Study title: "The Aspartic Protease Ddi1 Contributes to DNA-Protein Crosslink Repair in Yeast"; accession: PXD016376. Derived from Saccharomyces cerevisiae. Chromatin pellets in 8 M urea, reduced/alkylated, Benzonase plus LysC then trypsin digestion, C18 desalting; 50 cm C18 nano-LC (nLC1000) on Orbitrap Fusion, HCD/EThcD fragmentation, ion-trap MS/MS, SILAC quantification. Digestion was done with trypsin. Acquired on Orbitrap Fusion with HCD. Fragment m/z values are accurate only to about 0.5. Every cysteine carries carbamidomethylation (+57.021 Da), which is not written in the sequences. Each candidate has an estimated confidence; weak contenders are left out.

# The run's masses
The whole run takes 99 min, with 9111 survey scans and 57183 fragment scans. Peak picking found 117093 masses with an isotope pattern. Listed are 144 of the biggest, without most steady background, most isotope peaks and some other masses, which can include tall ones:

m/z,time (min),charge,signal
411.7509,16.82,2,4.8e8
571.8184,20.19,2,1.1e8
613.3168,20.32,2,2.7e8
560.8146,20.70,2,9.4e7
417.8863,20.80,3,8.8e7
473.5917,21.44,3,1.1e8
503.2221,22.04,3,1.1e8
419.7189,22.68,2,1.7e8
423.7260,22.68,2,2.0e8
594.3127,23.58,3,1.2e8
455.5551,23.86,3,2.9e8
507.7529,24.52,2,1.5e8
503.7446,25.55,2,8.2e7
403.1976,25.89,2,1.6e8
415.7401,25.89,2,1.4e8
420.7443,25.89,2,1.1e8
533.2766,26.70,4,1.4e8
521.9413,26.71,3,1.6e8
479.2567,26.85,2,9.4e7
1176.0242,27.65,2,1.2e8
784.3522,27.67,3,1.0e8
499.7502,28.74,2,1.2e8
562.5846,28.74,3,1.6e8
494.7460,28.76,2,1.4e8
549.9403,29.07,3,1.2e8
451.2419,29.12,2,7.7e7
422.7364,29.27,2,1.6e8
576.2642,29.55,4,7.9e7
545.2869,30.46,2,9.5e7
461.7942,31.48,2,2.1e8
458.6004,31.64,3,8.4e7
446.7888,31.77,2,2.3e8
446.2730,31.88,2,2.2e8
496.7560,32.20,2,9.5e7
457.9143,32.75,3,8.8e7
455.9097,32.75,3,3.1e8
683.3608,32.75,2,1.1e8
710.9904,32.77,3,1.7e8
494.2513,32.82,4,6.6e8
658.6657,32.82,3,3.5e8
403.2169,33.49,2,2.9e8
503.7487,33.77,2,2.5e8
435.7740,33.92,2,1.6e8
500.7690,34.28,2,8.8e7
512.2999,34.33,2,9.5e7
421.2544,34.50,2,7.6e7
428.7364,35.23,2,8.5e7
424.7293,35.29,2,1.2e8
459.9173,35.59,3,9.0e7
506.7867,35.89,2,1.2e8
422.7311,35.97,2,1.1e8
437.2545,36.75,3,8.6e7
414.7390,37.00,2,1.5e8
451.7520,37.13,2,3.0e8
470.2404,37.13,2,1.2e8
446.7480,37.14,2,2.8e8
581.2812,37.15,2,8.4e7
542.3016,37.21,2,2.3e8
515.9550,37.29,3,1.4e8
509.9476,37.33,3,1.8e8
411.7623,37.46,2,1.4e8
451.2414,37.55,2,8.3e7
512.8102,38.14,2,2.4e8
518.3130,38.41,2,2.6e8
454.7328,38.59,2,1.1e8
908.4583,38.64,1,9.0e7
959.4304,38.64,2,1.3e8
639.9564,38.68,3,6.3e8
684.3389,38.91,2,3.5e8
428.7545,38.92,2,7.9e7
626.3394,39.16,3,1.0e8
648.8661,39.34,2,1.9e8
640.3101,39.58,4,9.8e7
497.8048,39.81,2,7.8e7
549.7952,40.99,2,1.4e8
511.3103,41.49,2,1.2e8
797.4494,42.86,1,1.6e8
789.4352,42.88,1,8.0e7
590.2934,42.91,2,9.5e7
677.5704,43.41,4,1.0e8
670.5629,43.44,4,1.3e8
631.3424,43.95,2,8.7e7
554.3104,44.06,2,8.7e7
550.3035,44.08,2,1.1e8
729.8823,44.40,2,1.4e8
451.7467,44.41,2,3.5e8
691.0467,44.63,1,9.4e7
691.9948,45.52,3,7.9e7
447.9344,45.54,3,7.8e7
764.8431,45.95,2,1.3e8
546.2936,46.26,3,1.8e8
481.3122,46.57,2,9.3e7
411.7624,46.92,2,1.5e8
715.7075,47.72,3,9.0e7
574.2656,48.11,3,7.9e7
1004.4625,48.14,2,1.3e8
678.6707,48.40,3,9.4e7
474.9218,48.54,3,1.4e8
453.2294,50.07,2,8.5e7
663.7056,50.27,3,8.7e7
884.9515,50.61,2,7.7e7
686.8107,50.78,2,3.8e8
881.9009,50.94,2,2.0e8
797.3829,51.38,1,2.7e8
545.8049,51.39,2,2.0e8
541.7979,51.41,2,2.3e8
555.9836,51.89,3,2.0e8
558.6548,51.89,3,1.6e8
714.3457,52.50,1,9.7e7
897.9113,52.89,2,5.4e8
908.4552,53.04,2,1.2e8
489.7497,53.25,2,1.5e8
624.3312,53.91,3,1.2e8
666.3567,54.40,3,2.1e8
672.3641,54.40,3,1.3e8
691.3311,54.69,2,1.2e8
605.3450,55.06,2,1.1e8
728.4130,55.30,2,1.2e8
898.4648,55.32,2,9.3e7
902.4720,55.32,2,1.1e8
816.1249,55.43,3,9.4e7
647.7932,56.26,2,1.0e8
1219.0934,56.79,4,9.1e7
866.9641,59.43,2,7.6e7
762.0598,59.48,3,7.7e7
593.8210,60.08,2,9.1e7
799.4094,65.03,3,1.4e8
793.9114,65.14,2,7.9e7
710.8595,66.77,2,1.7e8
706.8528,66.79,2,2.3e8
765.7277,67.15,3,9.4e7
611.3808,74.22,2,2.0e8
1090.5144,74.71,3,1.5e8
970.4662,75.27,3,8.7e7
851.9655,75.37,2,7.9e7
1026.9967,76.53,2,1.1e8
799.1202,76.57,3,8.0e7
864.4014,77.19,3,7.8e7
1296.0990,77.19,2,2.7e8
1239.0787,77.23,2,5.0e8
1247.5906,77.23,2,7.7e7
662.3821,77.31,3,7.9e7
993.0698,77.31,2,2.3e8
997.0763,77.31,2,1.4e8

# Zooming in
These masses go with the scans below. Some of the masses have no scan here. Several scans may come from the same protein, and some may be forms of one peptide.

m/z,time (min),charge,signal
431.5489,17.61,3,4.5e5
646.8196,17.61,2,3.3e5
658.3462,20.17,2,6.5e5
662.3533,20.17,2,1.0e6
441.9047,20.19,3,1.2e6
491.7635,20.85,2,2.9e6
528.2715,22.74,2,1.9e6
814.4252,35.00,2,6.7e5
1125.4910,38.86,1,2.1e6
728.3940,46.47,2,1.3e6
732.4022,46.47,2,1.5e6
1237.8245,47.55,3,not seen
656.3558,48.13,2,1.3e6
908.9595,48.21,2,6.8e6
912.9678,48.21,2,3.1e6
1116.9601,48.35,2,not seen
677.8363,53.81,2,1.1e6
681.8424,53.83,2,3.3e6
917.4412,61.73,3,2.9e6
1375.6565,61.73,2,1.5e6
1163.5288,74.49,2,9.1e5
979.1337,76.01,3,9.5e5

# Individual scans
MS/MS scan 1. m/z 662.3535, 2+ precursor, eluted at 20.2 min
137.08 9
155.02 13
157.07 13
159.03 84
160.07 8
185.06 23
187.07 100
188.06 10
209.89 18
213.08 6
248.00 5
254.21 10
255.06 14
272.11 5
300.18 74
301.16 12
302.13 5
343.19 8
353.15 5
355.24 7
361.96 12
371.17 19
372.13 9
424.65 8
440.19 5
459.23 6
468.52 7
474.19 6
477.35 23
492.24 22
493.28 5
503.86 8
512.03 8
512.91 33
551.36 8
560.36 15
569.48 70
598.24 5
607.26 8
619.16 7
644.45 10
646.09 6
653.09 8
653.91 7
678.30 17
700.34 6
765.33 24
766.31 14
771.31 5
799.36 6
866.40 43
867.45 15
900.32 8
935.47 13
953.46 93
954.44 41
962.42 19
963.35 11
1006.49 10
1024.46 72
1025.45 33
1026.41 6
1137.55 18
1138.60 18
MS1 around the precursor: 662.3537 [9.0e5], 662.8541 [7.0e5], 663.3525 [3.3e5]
Proposed sequence: SVLASTSADHTVK[Label:13C(6)15N(2)], firm, 99%
Protein: Periodic tryptophan protein 1 (PWP1, P21304)
Peak identities: {"187.07": "b2", "953.46": "y9", "159.03": "a2", "300.18": "b3", "1024.46": "y10", "569.48": "y11++", "866.40": "y8", "954.44": "y9 isotope", "1025.45": "y10 isotope", "512.91": "y10++", "765.33": "y7", "477.35": "y9++", "492.24": "y4", "371.17": "b4", "1137.55": "y11", "678.30": "y6", "560.36": "y11-H2O++", "867.45": "y8 isotope", "766.31": "y7 isotope", "935.47": "y9-H2O", "155.02": "y1", "254.21": "y2", "1006.49": "y10-H2O", "137.08": "y1-H2O", "503.86": "y10-H2O++", "424.65": "y8-H2O++", "343.19": "a4", "607.26": "y5", "355.24": "y3", "700.34": "b8-NH3", "474.19": "y4-H2O", "440.19": "b5-H2O", "353.15": "b4-H2O", "493.28": "y4 isotope", "272.11": "a3"}

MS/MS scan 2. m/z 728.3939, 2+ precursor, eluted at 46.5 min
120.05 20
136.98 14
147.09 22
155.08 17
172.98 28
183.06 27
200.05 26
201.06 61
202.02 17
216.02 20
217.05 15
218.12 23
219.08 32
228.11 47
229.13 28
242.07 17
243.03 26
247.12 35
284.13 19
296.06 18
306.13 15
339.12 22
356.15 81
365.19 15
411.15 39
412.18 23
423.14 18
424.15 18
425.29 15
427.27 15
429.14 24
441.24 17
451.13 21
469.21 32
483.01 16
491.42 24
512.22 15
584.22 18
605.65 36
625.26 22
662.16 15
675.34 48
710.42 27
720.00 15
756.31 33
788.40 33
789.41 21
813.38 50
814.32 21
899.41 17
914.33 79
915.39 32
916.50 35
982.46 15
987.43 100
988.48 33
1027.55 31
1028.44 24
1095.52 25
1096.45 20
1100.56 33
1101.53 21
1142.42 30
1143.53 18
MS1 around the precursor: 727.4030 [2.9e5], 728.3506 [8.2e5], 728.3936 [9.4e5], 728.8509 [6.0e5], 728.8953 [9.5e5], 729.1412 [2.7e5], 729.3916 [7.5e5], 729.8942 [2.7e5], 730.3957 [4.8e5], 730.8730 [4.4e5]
Proposed sequence: INQLAQLNLDDAK, firm, 99%
Protein: Periodic tryptophan protein 1 (PWP1, P21304)
Peak identities: {"987.43": "y9", "356.15": "b3", "201.06": "y2-NH3", "675.34": "y6", "228.11": "b2", "916.50": "y8", "788.40": "y7", "988.48": "y9 isotope", "1100.56": "y10", "469.21": "b4", "200.05": "a2 or y2-H2O", "218.12": "y2", "339.12": "b3-NH3", "147.09": "y1", "1101.53": "y10 isotope", "789.41": "y7 isotope", "899.41": "y8-NH3", "441.24": "a4", "512.22": "a5"}

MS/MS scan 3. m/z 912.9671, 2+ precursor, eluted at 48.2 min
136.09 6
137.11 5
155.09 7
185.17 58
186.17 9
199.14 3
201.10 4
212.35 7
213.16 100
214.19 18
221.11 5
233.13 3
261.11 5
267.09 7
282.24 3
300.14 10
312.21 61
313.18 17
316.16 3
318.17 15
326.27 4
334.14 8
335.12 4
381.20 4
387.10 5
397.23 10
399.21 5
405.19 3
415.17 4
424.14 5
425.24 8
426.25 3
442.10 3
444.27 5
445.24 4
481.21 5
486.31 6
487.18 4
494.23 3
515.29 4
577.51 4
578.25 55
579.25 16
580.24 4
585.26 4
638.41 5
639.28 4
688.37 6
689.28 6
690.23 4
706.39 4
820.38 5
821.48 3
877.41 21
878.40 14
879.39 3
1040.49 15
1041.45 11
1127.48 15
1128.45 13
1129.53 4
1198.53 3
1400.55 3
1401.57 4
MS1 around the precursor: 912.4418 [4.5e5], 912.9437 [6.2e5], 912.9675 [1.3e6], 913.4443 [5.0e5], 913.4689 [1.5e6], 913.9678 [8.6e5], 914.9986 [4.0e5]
Proposed sequence: LVVISDASYGNQPYYK[Label:13C(6)15N(2)], firm, 99%
Protein: Transposon Ty1-GR1 Gag-Pol polyprotein (TY1B-GR1, Q12141) (or a close relative)
Peak identities: {"213.16": "b2", "312.21": "b3", "185.17": "a2", "578.25": "y4", "877.41": "y7", "579.25": "y4 isotope", "318.17": "y2", "1127.48": "y9", "1040.49": "y8", "878.40": "y7 isotope", "1128.45": "y9 isotope", "1041.45": "y8 isotope", "300.14": "y2-H2O", "397.23": "a4", "425.24": "b4", "155.09": "y1", "689.28": "y5-NH3", "136.09": "immonium Y", "688.37": "y5-H2O", "481.21": "y3", "820.38": "y6", "706.39": "y5", "494.23": "b5-H2O", "1198.53": "y10", "1400.55": "y12"}

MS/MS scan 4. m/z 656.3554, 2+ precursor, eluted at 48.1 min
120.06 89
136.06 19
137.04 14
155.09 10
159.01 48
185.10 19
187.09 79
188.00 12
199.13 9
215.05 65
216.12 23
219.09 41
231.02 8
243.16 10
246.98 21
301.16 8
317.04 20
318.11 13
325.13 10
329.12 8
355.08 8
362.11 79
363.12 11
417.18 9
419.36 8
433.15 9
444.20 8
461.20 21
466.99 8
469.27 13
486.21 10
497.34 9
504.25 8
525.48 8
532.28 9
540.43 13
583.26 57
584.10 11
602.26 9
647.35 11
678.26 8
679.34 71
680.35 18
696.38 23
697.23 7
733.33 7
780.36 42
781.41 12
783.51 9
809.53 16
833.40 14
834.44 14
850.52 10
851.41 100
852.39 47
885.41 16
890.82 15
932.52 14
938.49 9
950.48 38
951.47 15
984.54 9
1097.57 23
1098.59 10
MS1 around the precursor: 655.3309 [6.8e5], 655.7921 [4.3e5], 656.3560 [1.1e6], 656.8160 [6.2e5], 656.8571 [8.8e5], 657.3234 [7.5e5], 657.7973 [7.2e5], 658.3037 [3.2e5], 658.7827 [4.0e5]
Proposed sequence: DVFVATPINAEK[Label:13C(6)15N(2)], firm, 99%
Protein: Carboxypeptidase S (CPS1, P27614)
Peak identities: {"851.41": "y8", "120.06": "immonium F", "187.09": "a2", "362.11": "b3", "679.34": "y6", "215.05": "b2", "852.39": "y8 isotope", "780.36": "y7", "950.48": "y9", "1097.57": "y10", "461.20": "b4", "680.35": "y6 isotope", "951.47": "y9 isotope", "833.40": "y8-H2O", "932.52": "y9-H2O", "469.27": "y4", "781.41": "y7 isotope", "647.35": "p-H2O++", "363.12": "b3 isotope", "1098.59": "y10 isotope", "155.09": "y1", "433.15": "a4", "532.28": "b5", "355.08": "y3", "466.99": "y9-H2O++", "504.25": "a5"}

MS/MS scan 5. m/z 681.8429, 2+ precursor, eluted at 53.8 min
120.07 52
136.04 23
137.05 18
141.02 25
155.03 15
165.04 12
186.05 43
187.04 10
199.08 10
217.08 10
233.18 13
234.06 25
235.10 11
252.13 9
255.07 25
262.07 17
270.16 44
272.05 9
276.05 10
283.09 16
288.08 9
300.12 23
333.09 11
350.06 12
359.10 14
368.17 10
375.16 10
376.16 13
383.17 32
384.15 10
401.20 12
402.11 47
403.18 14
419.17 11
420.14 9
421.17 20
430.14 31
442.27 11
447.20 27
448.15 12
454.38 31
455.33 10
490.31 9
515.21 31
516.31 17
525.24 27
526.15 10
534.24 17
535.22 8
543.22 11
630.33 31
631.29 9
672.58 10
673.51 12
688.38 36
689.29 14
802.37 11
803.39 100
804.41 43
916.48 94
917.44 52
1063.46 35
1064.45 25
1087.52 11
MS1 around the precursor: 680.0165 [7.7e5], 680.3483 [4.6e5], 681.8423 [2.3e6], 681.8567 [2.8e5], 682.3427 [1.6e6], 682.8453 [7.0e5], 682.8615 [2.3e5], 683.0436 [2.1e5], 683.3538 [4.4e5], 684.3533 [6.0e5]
Proposed sequence: GGANFLDYAAIDK[Label:13C(6)15N(2)], firm, 99%
Protein: Elongation factor Tu, mitochondrial (TUF1, P02992)
Peak identities: {"803.39": "y7", "916.48": "y8", "917.44": "y8 isotope", "120.07": "immonium F", "402.11": "y7++", "270.16": "y2", "804.41": "y7 isotope", "186.05": "b3", "688.38": "y6", "1063.46": "y9", "383.17": "y3", "430.14": "b5-NH3", "454.38": "y4", "447.20": "b5", "525.24": "y5", "1064.45": "y9 isotope", "136.04": "immonium Y", "300.12": "b4", "283.09": "b4-NH3", "155.03": "y1", "689.29": "y6 isotope", "419.17": "a5", "543.22": "b6-NH3", "526.15": "y5 isotope", "384.15": "y3 isotope", "455.33": "y4 isotope", "252.13": "y2-H2O", "272.05": "a4"}

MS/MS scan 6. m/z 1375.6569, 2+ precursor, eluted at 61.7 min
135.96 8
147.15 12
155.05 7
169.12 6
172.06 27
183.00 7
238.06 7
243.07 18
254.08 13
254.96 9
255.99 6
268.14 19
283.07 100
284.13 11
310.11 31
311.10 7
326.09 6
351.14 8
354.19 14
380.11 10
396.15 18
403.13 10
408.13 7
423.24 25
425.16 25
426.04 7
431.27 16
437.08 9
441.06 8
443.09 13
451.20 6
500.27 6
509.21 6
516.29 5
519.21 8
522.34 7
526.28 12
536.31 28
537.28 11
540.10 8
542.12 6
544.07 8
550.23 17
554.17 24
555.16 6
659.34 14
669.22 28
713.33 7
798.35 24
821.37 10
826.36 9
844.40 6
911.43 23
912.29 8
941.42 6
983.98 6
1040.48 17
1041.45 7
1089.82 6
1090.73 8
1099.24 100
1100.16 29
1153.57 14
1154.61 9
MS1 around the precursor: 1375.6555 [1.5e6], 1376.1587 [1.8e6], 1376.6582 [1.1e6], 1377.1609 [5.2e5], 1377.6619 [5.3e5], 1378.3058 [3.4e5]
Proposed sequence: LSAPGQPGLYIDQQELELEEDDYK, firm, 99%
Protein: Transposon Ty1-GR1 Gag-Pol polyprotein (TY1B-GR1, Q12141) (or a close relative)
Peak identities: {"1099.24": "y18++", "310.11": "y2", "536.31": "b6-H2O", "669.22": "y5", "425.16": "y3", "554.17": "b6", "798.35": "y6", "911.43": "y7", "1040.48": "y8", "1153.57": "y9", "254.08": "b3-H2O", "526.28": "a6", "147.15": "y1", "821.37": "b9", "1154.61": "y9 isotope", "912.29": "y7 isotope", "351.14": "b4-H2O", "135.96": "immonium Y", "426.04": "y3 isotope", "522.34": "y4-H2O", "183.00": "b2-H2O", "1041.45": "y8 isotope", "555.16": "b6 isotope"}

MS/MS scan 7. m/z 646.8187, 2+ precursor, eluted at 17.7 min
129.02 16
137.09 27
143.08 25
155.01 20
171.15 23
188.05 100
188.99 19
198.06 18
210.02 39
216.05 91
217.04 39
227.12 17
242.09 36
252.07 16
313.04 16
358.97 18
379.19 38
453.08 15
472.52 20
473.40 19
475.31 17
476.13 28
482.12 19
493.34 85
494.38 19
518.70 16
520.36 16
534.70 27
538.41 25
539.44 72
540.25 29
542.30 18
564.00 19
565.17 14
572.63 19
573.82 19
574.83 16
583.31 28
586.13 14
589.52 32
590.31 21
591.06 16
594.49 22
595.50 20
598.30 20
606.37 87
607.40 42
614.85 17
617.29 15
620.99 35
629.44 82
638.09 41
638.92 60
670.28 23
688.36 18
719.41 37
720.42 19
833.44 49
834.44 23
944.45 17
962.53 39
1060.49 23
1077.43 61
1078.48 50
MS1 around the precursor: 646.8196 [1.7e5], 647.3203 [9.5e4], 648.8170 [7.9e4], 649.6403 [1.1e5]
Proposed sequence: NTDENLINHSK[Label:13C(6)15N(2)], firm, 99%
Protein: NifU-like protein, mitochondrial (NFU1, P32860)
Peak identities: {"188.05": "a2", "216.05": "b2", "606.37": "y5", "493.34": "y4", "539.44": "y9++", "1077.43": "y9", "1078.48": "y9 isotope", "833.44": "y7", "607.40": "y5 isotope", "638.09": "p-H2O++", "962.53": "y8", "379.19": "y3", "719.41": "y6", "242.09": "y2", "137.09": "y1-H2O", "834.44": "y7 isotope", "670.28": "b6-NH3", "1060.49": "y9-NH3", "155.01": "y1", "720.42": "y6 isotope", "494.38": "y4 isotope", "198.06": "b2-H2O", "944.45": "y8-H2O", "313.04": "b3-H2O"}

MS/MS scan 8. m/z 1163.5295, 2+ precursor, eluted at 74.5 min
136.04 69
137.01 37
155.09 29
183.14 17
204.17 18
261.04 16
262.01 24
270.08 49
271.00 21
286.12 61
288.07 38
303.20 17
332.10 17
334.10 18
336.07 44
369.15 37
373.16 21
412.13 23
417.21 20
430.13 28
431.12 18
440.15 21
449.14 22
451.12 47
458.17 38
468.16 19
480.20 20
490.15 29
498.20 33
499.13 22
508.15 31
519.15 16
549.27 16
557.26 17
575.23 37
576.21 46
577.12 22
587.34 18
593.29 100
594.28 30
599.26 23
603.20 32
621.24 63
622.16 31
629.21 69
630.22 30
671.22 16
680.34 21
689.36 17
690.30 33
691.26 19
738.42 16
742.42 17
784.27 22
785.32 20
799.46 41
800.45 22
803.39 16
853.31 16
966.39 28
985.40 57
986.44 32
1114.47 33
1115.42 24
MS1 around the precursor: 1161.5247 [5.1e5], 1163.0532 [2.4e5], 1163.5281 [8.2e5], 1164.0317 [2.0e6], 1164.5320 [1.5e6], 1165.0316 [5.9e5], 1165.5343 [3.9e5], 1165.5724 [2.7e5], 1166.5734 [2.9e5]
Proposed sequence: YGDDGIYSIIDEGEGIMEVDK[Label:13C(6)15N(2)], firm, 99%
Protein: Carboxypeptidase S (CPS1, P27614)
Peak identities: {"629.21": "y5", "621.24": "b6", "985.40": "y9", "270.08": "y2", "451.12": "b4", "336.07": "b3", "799.46": "y7", "369.15": "y3", "1114.47": "y10", "498.20": "y4", "986.44": "y9 isotope", "603.20": "b6-H2O", "508.15": "b5", "622.16": "b6 isotope", "630.22": "y5 isotope", "490.15": "b5-H2O", "155.09": "y1", "966.39": "b9-H2O", "1115.42": "y10 isotope", "800.45": "y7 isotope", "784.27": "b7", "480.20": "y4-H2O or a5", "742.42": "y6", "853.31": "b8-H2O"}

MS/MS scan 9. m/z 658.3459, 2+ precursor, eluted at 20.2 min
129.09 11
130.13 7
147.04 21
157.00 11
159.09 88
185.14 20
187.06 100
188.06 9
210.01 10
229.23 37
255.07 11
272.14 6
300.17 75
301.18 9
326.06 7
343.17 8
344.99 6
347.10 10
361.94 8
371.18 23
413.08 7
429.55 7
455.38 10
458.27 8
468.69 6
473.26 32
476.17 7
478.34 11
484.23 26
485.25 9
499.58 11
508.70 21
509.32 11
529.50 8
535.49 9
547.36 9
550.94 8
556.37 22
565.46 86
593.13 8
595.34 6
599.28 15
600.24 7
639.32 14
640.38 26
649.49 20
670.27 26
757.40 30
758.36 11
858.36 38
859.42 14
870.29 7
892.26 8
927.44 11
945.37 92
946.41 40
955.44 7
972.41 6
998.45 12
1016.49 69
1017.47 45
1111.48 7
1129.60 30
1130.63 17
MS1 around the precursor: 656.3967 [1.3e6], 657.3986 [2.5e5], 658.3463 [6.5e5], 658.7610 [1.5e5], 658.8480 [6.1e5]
Relative to scan 1, this peptide measures about 8.02 Da lighter. Recurring here: scan 1's b2, b3 and b4. Shifted by that mass: scan 1's y1 to 147.04, y3 to 347.10, y4 to 484.23, y5 to 599.28, y6 to 670.27.
Proposed sequence: SVLASTSADHTVK, firm, 99%
Protein: Periodic tryptophan protein 1 (PWP1, P21304)
Peak identities: {"187.06": "b2", "945.37": "y9", "159.09": "a2", "565.46": "y11++", "300.17": "b3", "1016.49": "y10", "1017.47": "y10 isotope", "946.41": "y9 isotope", "858.36": "y8", "473.26": "y9++", "1129.60": "y11", "757.40": "y7", "670.27": "y6", "484.23": "y4", "371.18": "b4", "556.37": "y11-H2O++", "147.04": "y1", "508.70": "y10++", "649.49": "p-H2O++", "1130.63": "y11 isotope", "599.28": "y5", "859.42": "y8 isotope", "998.45": "y10-H2O", "129.09": "y1-H2O", "758.36": "y7 isotope", "927.44": "y9-H2O", "347.10": "y3", "485.25": "y4 isotope", "343.17": "a4", "458.27": "b5", "600.24": "y5 isotope", "1111.48": "y11-H2O", "429.55": "y8++", "272.14": "a3"}

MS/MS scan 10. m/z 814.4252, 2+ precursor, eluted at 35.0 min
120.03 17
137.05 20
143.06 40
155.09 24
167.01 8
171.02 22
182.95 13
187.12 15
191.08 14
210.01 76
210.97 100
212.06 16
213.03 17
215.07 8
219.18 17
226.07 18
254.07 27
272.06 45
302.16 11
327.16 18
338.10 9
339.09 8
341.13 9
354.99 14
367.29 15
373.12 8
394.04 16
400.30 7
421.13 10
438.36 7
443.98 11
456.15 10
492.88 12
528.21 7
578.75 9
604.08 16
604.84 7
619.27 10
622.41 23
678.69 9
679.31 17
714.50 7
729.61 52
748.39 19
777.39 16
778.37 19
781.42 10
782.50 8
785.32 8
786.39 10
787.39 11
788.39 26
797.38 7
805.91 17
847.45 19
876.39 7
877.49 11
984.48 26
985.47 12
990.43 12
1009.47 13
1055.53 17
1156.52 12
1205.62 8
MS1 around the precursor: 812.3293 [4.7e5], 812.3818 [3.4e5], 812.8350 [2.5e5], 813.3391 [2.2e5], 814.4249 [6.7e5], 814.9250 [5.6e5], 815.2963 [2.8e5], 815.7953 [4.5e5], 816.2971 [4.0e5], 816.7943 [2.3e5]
Proposed sequence: GITISTAHVEYETAK[Label:13C(6)15N(2)], firm, 99%
Protein: Elongation factor Tu, mitochondrial (TUF1, P02992)
Peak identities: {"729.61": "y13++", "272.06": "b3", "143.06": "a2", "254.07": "b3-H2O", "984.48": "y8", "155.09": "y1", "622.41": "y11++", "171.02": "b2", "137.05": "y1-H2O", "748.39": "y6", "847.45": "y7", "327.16": "y3", "226.07": "y2", "1055.53": "y9", "367.29": "b4-H2O", "1009.47": "b10", "1156.52": "y10", "985.47": "y8 isotope", "492.88": "y8++", "781.42": "b8", "456.15": "y4", "619.27": "y5", "578.75": "y10++", "438.36": "y4-H2O", "528.21": "y9++"}

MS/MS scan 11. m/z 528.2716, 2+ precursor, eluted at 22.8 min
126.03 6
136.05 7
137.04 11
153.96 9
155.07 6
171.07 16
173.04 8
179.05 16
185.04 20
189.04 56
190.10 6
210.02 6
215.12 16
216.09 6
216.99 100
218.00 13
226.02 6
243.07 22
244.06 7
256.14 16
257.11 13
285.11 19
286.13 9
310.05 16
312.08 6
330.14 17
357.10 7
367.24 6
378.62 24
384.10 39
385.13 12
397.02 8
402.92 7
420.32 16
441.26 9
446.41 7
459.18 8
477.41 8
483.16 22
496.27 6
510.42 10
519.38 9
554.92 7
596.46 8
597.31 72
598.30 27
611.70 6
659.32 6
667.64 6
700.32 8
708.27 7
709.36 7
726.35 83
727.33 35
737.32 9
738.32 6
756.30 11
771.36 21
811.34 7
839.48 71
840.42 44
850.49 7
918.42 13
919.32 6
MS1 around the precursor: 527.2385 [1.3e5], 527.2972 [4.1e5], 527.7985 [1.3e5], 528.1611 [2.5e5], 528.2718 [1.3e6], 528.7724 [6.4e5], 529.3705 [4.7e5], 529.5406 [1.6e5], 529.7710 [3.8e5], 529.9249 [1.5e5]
Proposed sequence: SELENVQAR[Label:13C(6)15N(4)], firm, 99%
Protein: Periodic tryptophan protein 1 (PWP1, P21304)
Peak identities: {"216.99": "b2", "726.35": "y6", "597.31": "y5", "839.48": "y7", "189.04": "a2", "840.42": "y7 isotope", "384.10": "y3", "727.33": "y6 isotope", "598.30": "y5 isotope", "483.16": "y4", "185.04": "y1", "330.14": "b3", "256.14": "y2", "420.32": "y7++", "385.13": "y3 isotope", "441.26": "b4-H2O", "519.38": "p-H2O++", "459.18": "b4", "709.36": "y6-NH3", "708.27": "y6-H2O", "367.24": "y3-NH3", "312.08": "b3-H2O"}

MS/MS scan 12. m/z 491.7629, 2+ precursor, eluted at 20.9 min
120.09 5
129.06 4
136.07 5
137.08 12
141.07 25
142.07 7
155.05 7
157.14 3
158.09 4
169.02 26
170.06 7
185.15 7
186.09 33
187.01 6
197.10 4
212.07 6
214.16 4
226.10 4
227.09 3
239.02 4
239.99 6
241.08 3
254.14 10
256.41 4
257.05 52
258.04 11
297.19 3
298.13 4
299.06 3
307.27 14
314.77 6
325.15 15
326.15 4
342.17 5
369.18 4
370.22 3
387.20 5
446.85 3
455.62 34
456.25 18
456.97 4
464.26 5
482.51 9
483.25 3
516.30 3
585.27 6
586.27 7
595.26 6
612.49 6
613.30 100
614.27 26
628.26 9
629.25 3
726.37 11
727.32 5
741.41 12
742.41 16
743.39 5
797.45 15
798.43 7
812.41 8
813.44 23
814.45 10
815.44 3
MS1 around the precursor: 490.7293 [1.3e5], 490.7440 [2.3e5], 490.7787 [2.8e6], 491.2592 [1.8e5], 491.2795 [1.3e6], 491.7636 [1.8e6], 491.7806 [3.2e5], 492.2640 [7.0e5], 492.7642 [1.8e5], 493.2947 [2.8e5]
Proposed sequence: ANALPETTR[Label:13C(6)15N(4)], firm, 99%
Protein: Carboxypeptidase S (CPS1, P27614)
Peak identities: {"613.30": "y5", "257.05": "b3", "186.09": "b2", "614.27": "y5 isotope", "169.02": "b2-NH3", "456.25": "y8++", "797.45": "y7", "307.27": "y5++", "726.37": "y6", "482.51": "p-H2O++", "798.43": "b8", "185.15": "y1", "595.26": "y5-H2O", "727.32": "y6 isotope", "342.17": "a4", "387.20": "y3", "239.02": "b3-H2O", "369.18": "y3-H2O", "158.09": "a2", "516.30": "y4"}

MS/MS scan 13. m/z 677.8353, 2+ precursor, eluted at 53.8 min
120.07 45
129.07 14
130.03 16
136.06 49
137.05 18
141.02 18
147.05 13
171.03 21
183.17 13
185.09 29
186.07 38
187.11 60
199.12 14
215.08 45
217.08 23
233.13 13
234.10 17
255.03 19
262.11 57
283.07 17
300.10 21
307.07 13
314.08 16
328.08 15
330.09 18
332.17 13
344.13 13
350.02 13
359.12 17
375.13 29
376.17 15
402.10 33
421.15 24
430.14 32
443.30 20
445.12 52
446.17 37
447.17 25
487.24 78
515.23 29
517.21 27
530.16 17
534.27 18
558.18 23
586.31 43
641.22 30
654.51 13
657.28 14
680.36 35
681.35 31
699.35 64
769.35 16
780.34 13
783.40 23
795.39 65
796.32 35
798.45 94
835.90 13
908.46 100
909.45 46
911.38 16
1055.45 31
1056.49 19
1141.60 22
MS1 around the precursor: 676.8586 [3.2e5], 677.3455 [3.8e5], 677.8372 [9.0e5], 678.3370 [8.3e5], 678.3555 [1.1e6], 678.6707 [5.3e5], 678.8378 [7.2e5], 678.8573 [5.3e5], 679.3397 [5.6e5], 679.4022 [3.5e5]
Relative to scan 5, this peptide measures about 8.02 Da lighter. Shared peaks include scan 5's b3, b4 and b5. Shifted by that mass: scan 5's y1 to 147.05, y2 to 262.11, y3 to 375.13, y5 to 517.21, y6 to 680.36.
Proposed sequence: GGANFLDYAAIDK, firm, 99%
Protein: Elongation factor Tu, mitochondrial (TUF1, P02992)
Peak identities: {"908.46": "y8", "795.39": "y7", "262.11": "y2", "136.06": "immonium Y", "120.07": "immonium F", "186.07": "b3", "796.32": "y7 isotope", "680.36": "y6", "430.14": "b5-NH3", "1055.45": "y9", "375.13": "y3", "517.21": "y5", "447.17": "b5", "300.10": "b4", "1056.49": "y9 isotope", "283.07": "b4-NH3", "130.03": "y1-NH3", "657.28": "b7-H2O", "129.07": "y1-H2O", "147.05": "y1"}

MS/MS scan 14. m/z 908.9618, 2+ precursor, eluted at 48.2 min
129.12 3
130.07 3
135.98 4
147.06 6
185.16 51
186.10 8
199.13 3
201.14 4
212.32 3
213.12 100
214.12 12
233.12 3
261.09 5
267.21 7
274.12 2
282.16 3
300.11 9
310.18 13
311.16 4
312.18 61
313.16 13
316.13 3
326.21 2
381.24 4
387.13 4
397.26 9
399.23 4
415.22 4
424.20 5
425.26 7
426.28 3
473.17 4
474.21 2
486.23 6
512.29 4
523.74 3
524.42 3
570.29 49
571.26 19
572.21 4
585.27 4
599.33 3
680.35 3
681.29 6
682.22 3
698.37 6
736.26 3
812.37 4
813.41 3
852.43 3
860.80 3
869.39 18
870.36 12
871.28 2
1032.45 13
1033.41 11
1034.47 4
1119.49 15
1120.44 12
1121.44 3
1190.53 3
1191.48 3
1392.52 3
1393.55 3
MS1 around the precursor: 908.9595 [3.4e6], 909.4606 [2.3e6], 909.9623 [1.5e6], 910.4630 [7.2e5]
Relative to scan 3, this peptide measures about 8.01 Da lighter. Shared peaks include scan 3's b2, b3 and b4. Moved by the same mass: that scan's y1 to 147.06, y2 to 310.18, y3 to 473.17, y4 to 570.29, y6 to 812.37.
Proposed sequence: LVVISDASYGNQPYYK, firm, 99%
Protein: Transposon Ty1-GR1 Gag-Pol polyprotein (TY1B-GR1, Q12141) (or a close relative)
Peak identities: {"213.12": "b2", "312.18": "b3", "185.16": "a2", "570.29": "y4", "571.26": "y4 isotope", "869.39": "y7", "1119.49": "y9 or b11", "1032.45": "y8", "310.18": "y2", "870.36": "y7 isotope", "1033.41": "y8 isotope", "397.26": "a4", "425.26": "b4", "681.29": "y5-NH3", "147.06": "y1", "812.37": "y6", "473.17": "y3", "135.98": "immonium Y", "512.29": "b5", "129.12": "y1-H2O", "1190.53": "y10", "682.22": "y5-NH3 isotope", "599.33": "a6", "813.41": "y6 isotope", "1392.52": "y12", "426.28": "b4 isotope", "1191.48": "y10 isotope"}

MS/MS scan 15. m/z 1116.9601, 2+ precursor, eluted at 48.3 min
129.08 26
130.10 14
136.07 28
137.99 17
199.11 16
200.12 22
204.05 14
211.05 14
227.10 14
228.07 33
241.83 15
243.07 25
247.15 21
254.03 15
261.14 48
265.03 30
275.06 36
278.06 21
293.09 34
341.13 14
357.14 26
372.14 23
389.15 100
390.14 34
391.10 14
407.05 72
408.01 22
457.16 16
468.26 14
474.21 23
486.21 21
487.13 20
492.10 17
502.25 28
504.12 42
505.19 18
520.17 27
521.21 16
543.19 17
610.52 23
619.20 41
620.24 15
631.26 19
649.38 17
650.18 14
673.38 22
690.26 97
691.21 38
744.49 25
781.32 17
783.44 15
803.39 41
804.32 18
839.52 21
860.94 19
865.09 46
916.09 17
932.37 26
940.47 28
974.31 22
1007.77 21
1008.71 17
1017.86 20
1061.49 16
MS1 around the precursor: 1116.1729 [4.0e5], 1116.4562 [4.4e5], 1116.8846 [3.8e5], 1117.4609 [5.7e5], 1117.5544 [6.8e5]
Proposed sequence: EYNLEEYDDEEIADNEGGK at M+1, firm, 99%
Protein: Periodic tryptophan protein 1 (PWP1, P21304)
Peak identities: {"389.15": "b3-H2O", "690.26": "y7", "407.05": "b3", "261.14": "y3", "504.12": "y5", "803.39": "y8", "619.20": "y6", "691.21": "y7 isotope", "275.06": "b2-H2O", "293.09": "b2", "265.03": "a2", "502.25": "b4-H2O", "136.07": "immonium Y", "520.17": "b4", "129.08": "y1-H2O", "932.37": "y9", "243.07": "y3-H2O", "372.14": "y4-H2O", "408.01": "b3 isotope", "486.21": "y5-H2O", "631.26": "b5-H2O", "804.32": "y8 isotope", "505.19": "y5 isotope", "492.10": "a4", "1061.49": "y10", "620.24": "y6 isotope", "204.05": "y2"}

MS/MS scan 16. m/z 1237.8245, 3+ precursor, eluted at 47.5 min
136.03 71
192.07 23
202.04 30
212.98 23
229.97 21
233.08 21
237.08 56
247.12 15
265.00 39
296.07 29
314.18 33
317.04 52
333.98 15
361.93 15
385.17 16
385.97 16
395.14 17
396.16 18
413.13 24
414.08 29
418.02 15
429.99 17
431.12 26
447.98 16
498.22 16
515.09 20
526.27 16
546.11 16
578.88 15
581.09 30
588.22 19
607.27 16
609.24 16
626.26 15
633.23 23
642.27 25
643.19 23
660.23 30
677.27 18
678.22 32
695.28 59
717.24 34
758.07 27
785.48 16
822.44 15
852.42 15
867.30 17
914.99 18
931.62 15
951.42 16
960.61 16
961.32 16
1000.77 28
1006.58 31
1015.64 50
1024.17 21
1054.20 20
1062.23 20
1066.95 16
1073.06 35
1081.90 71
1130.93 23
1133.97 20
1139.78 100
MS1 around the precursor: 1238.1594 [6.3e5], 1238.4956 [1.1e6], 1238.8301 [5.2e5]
Proposed sequence: YTSNDNPDTVITIDDQGEDEEEREGGDEHDDMA, good, 90%
Protein: Periodic tryptophan protein 1 (PWP1, P21304)
Peak identities: {"1139.78": "y20++", "136.03": "immonium Y", "1081.90": "y19++", "695.28": "b6", "237.08": "a2", "265.00": "b2", "717.24": "y6", "678.22": "b6-NH3", "1006.58": "y27+++", "581.09": "b5", "588.22": "y5", "867.30": "y15++", "960.61": "y17++", "247.12": "b2-H2O"}

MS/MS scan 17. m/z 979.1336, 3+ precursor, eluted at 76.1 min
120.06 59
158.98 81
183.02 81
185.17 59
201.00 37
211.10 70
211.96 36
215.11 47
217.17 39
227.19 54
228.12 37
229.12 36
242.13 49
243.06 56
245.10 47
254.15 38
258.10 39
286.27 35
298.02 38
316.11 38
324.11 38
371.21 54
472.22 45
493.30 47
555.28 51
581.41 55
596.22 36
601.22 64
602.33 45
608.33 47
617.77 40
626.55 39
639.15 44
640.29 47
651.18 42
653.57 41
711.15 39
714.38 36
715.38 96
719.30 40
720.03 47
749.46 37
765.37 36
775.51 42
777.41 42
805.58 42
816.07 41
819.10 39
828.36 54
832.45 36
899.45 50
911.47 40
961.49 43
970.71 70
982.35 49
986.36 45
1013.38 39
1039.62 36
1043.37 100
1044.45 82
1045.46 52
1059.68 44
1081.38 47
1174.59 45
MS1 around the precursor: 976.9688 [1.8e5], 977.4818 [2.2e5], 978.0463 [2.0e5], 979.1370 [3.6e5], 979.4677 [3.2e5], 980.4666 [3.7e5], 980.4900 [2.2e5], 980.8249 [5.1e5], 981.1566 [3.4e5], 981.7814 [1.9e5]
Proposed sequence: ELLNEYGFDGDNAPIIMGSALCALEGR[Label:13C(6)15N(4)], firm, 99%
Protein: Elongation factor Tu, mitochondrial (TUF1, P02992)
Peak identities: {"1043.37": "y10", "715.38": "y6", "1044.45": "y10 isotope", "120.06": "immonium F", "185.17": "y1", "243.06": "b2", "828.36": "y7", "371.21": "y3", "555.28": "y5", "899.45": "y8", "242.13": "y2", "720.03": "b13++", "215.11": "a2", "1081.38": "b9", "986.36": "y9", "1174.59": "y11", "749.46": "y14++"}

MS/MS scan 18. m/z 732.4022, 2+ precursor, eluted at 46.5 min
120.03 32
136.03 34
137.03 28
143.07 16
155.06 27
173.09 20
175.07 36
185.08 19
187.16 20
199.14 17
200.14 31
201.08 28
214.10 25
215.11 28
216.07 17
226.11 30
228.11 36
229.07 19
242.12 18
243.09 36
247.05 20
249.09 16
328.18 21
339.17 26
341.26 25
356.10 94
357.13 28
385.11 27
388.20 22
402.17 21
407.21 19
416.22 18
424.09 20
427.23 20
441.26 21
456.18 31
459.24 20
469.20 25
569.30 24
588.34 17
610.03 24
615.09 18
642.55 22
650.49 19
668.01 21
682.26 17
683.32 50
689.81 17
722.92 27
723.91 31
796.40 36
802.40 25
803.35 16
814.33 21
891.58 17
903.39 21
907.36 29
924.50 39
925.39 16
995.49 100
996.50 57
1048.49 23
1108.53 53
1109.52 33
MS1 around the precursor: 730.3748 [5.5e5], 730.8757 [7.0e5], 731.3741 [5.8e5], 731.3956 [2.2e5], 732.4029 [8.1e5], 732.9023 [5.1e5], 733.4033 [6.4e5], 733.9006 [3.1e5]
Compared with scan 2, this peptide measures about 8.02 Da heavier. Recurring here: that scan's b2, b3 and b4. Moved by the same mass: scan 2's y1 to 155.06, y2 to 226.11, y6 to 683.32, y7 to 796.40, y8 to 924.50.
Proposed sequence: INQLAQLNLDDAK[Label:13C(6)15N(2)], firm, 99%
Protein: Periodic tryptophan protein 1 (PWP1, P21304)
Peak identities: {"995.49": "y9", "356.10": "b3", "996.50": "y9 isotope", "1108.53": "y10", "683.32": "y6", "924.50": "y8", "796.40": "y7", "228.11": "b2", "1109.52": "y10 isotope", "200.14": "a2", "456.18": "y4", "226.11": "y2", "357.13": "b3 isotope", "155.06": "y1", "339.17": "b3-NH3", "469.20": "b4", "341.26": "y3", "569.30": "y5", "441.26": "a4", "328.18": "a3", "925.39": "y8 isotope"}

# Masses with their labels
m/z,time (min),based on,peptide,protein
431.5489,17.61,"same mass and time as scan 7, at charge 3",NTDENLINHSK[Label:13C(6)15N(2)],NFU1
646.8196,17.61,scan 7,NTDENLINHSK[Label:13C(6)15N(2)],NFU1
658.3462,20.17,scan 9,SVLASTSADHTVK,PWP1
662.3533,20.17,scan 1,SVLASTSADHTVK[Label:13C(6)15N(2)],PWP1
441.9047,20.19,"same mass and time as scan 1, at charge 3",SVLASTSADHTVK[Label:13C(6)15N(2)],PWP1
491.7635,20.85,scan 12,ANALPETTR[Label:13C(6)15N(4)],CPS1
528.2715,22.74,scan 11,SELENVQAR[Label:13C(6)15N(4)],PWP1
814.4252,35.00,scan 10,GITISTAHVEYETAK[Label:13C(6)15N(2)],TUF1
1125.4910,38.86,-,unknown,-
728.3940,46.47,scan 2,INQLAQLNLDDAK,PWP1
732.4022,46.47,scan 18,INQLAQLNLDDAK[Label:13C(6)15N(2)],PWP1
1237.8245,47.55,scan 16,YTSNDNPDTVITIDDQGEDEEEREGGDEHDDMA,PWP1
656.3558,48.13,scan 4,DVFVATPINAEK[Label:13C(6)15N(2)],CPS1
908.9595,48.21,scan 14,LVVISDASYGNQPYYK,TY1B-GR1 (or a close relative)
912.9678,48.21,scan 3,LVVISDASYGNQPYYK[Label:13C(6)15N(2)],TY1B-GR1 (or a close relative)
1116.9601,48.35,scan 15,EYNLEEYDDEEIADNEGGK at M+1,PWP1
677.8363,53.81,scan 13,GGANFLDYAAIDK,TUF1
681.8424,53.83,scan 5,GGANFLDYAAIDK[Label:13C(6)15N(2)],TUF1
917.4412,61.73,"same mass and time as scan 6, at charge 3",LSAPGQPGLYIDQQELELEEDDYK,TY1B-GR1 (or a close relative)
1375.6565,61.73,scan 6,LSAPGQPGLYIDQQELELEEDDYK,TY1B-GR1 (or a close relative)
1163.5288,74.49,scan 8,YGDDGIYSIIDEGEGIMEVDK[Label:13C(6)15N(2)],CPS1
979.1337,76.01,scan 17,ELLNEYGFDGDNAPIIMGSALCALEGR[Label:13C(6)15N(4)],TUF1

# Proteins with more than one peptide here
- Scans 1, 2, 9, 11, 15, 16 and 18: 5 peptides of Periodic tryptophan protein 1 (PWP1, P21304). These scans cover residues 30-42, 78-96, 300-312, 518-526 and 544-576 of its 576 residues.
- Scans 3, 6 and 14: 2 peptides of Transposon Ty1-GR1 Gag-Pol polyprotein (TY1B-GR1, Q12141). These scans cover residues 1507-1530 and 1605-1620 of its 1755 residues. Each could also come from a close relative.
- Scans 4, 8 and 12: 3 peptides of Carboxypeptidase S (CPS1, P27614). These scans cover residues 258-290 and 404-412 of its 576 residues.
- Scans 5, 10, 13 and 17: 3 peptides of Elongation factor Tu, mitochondrial (TUF1, P02992). These scans cover residues 76-88, 96-110 and 192-218 of its 437 residues.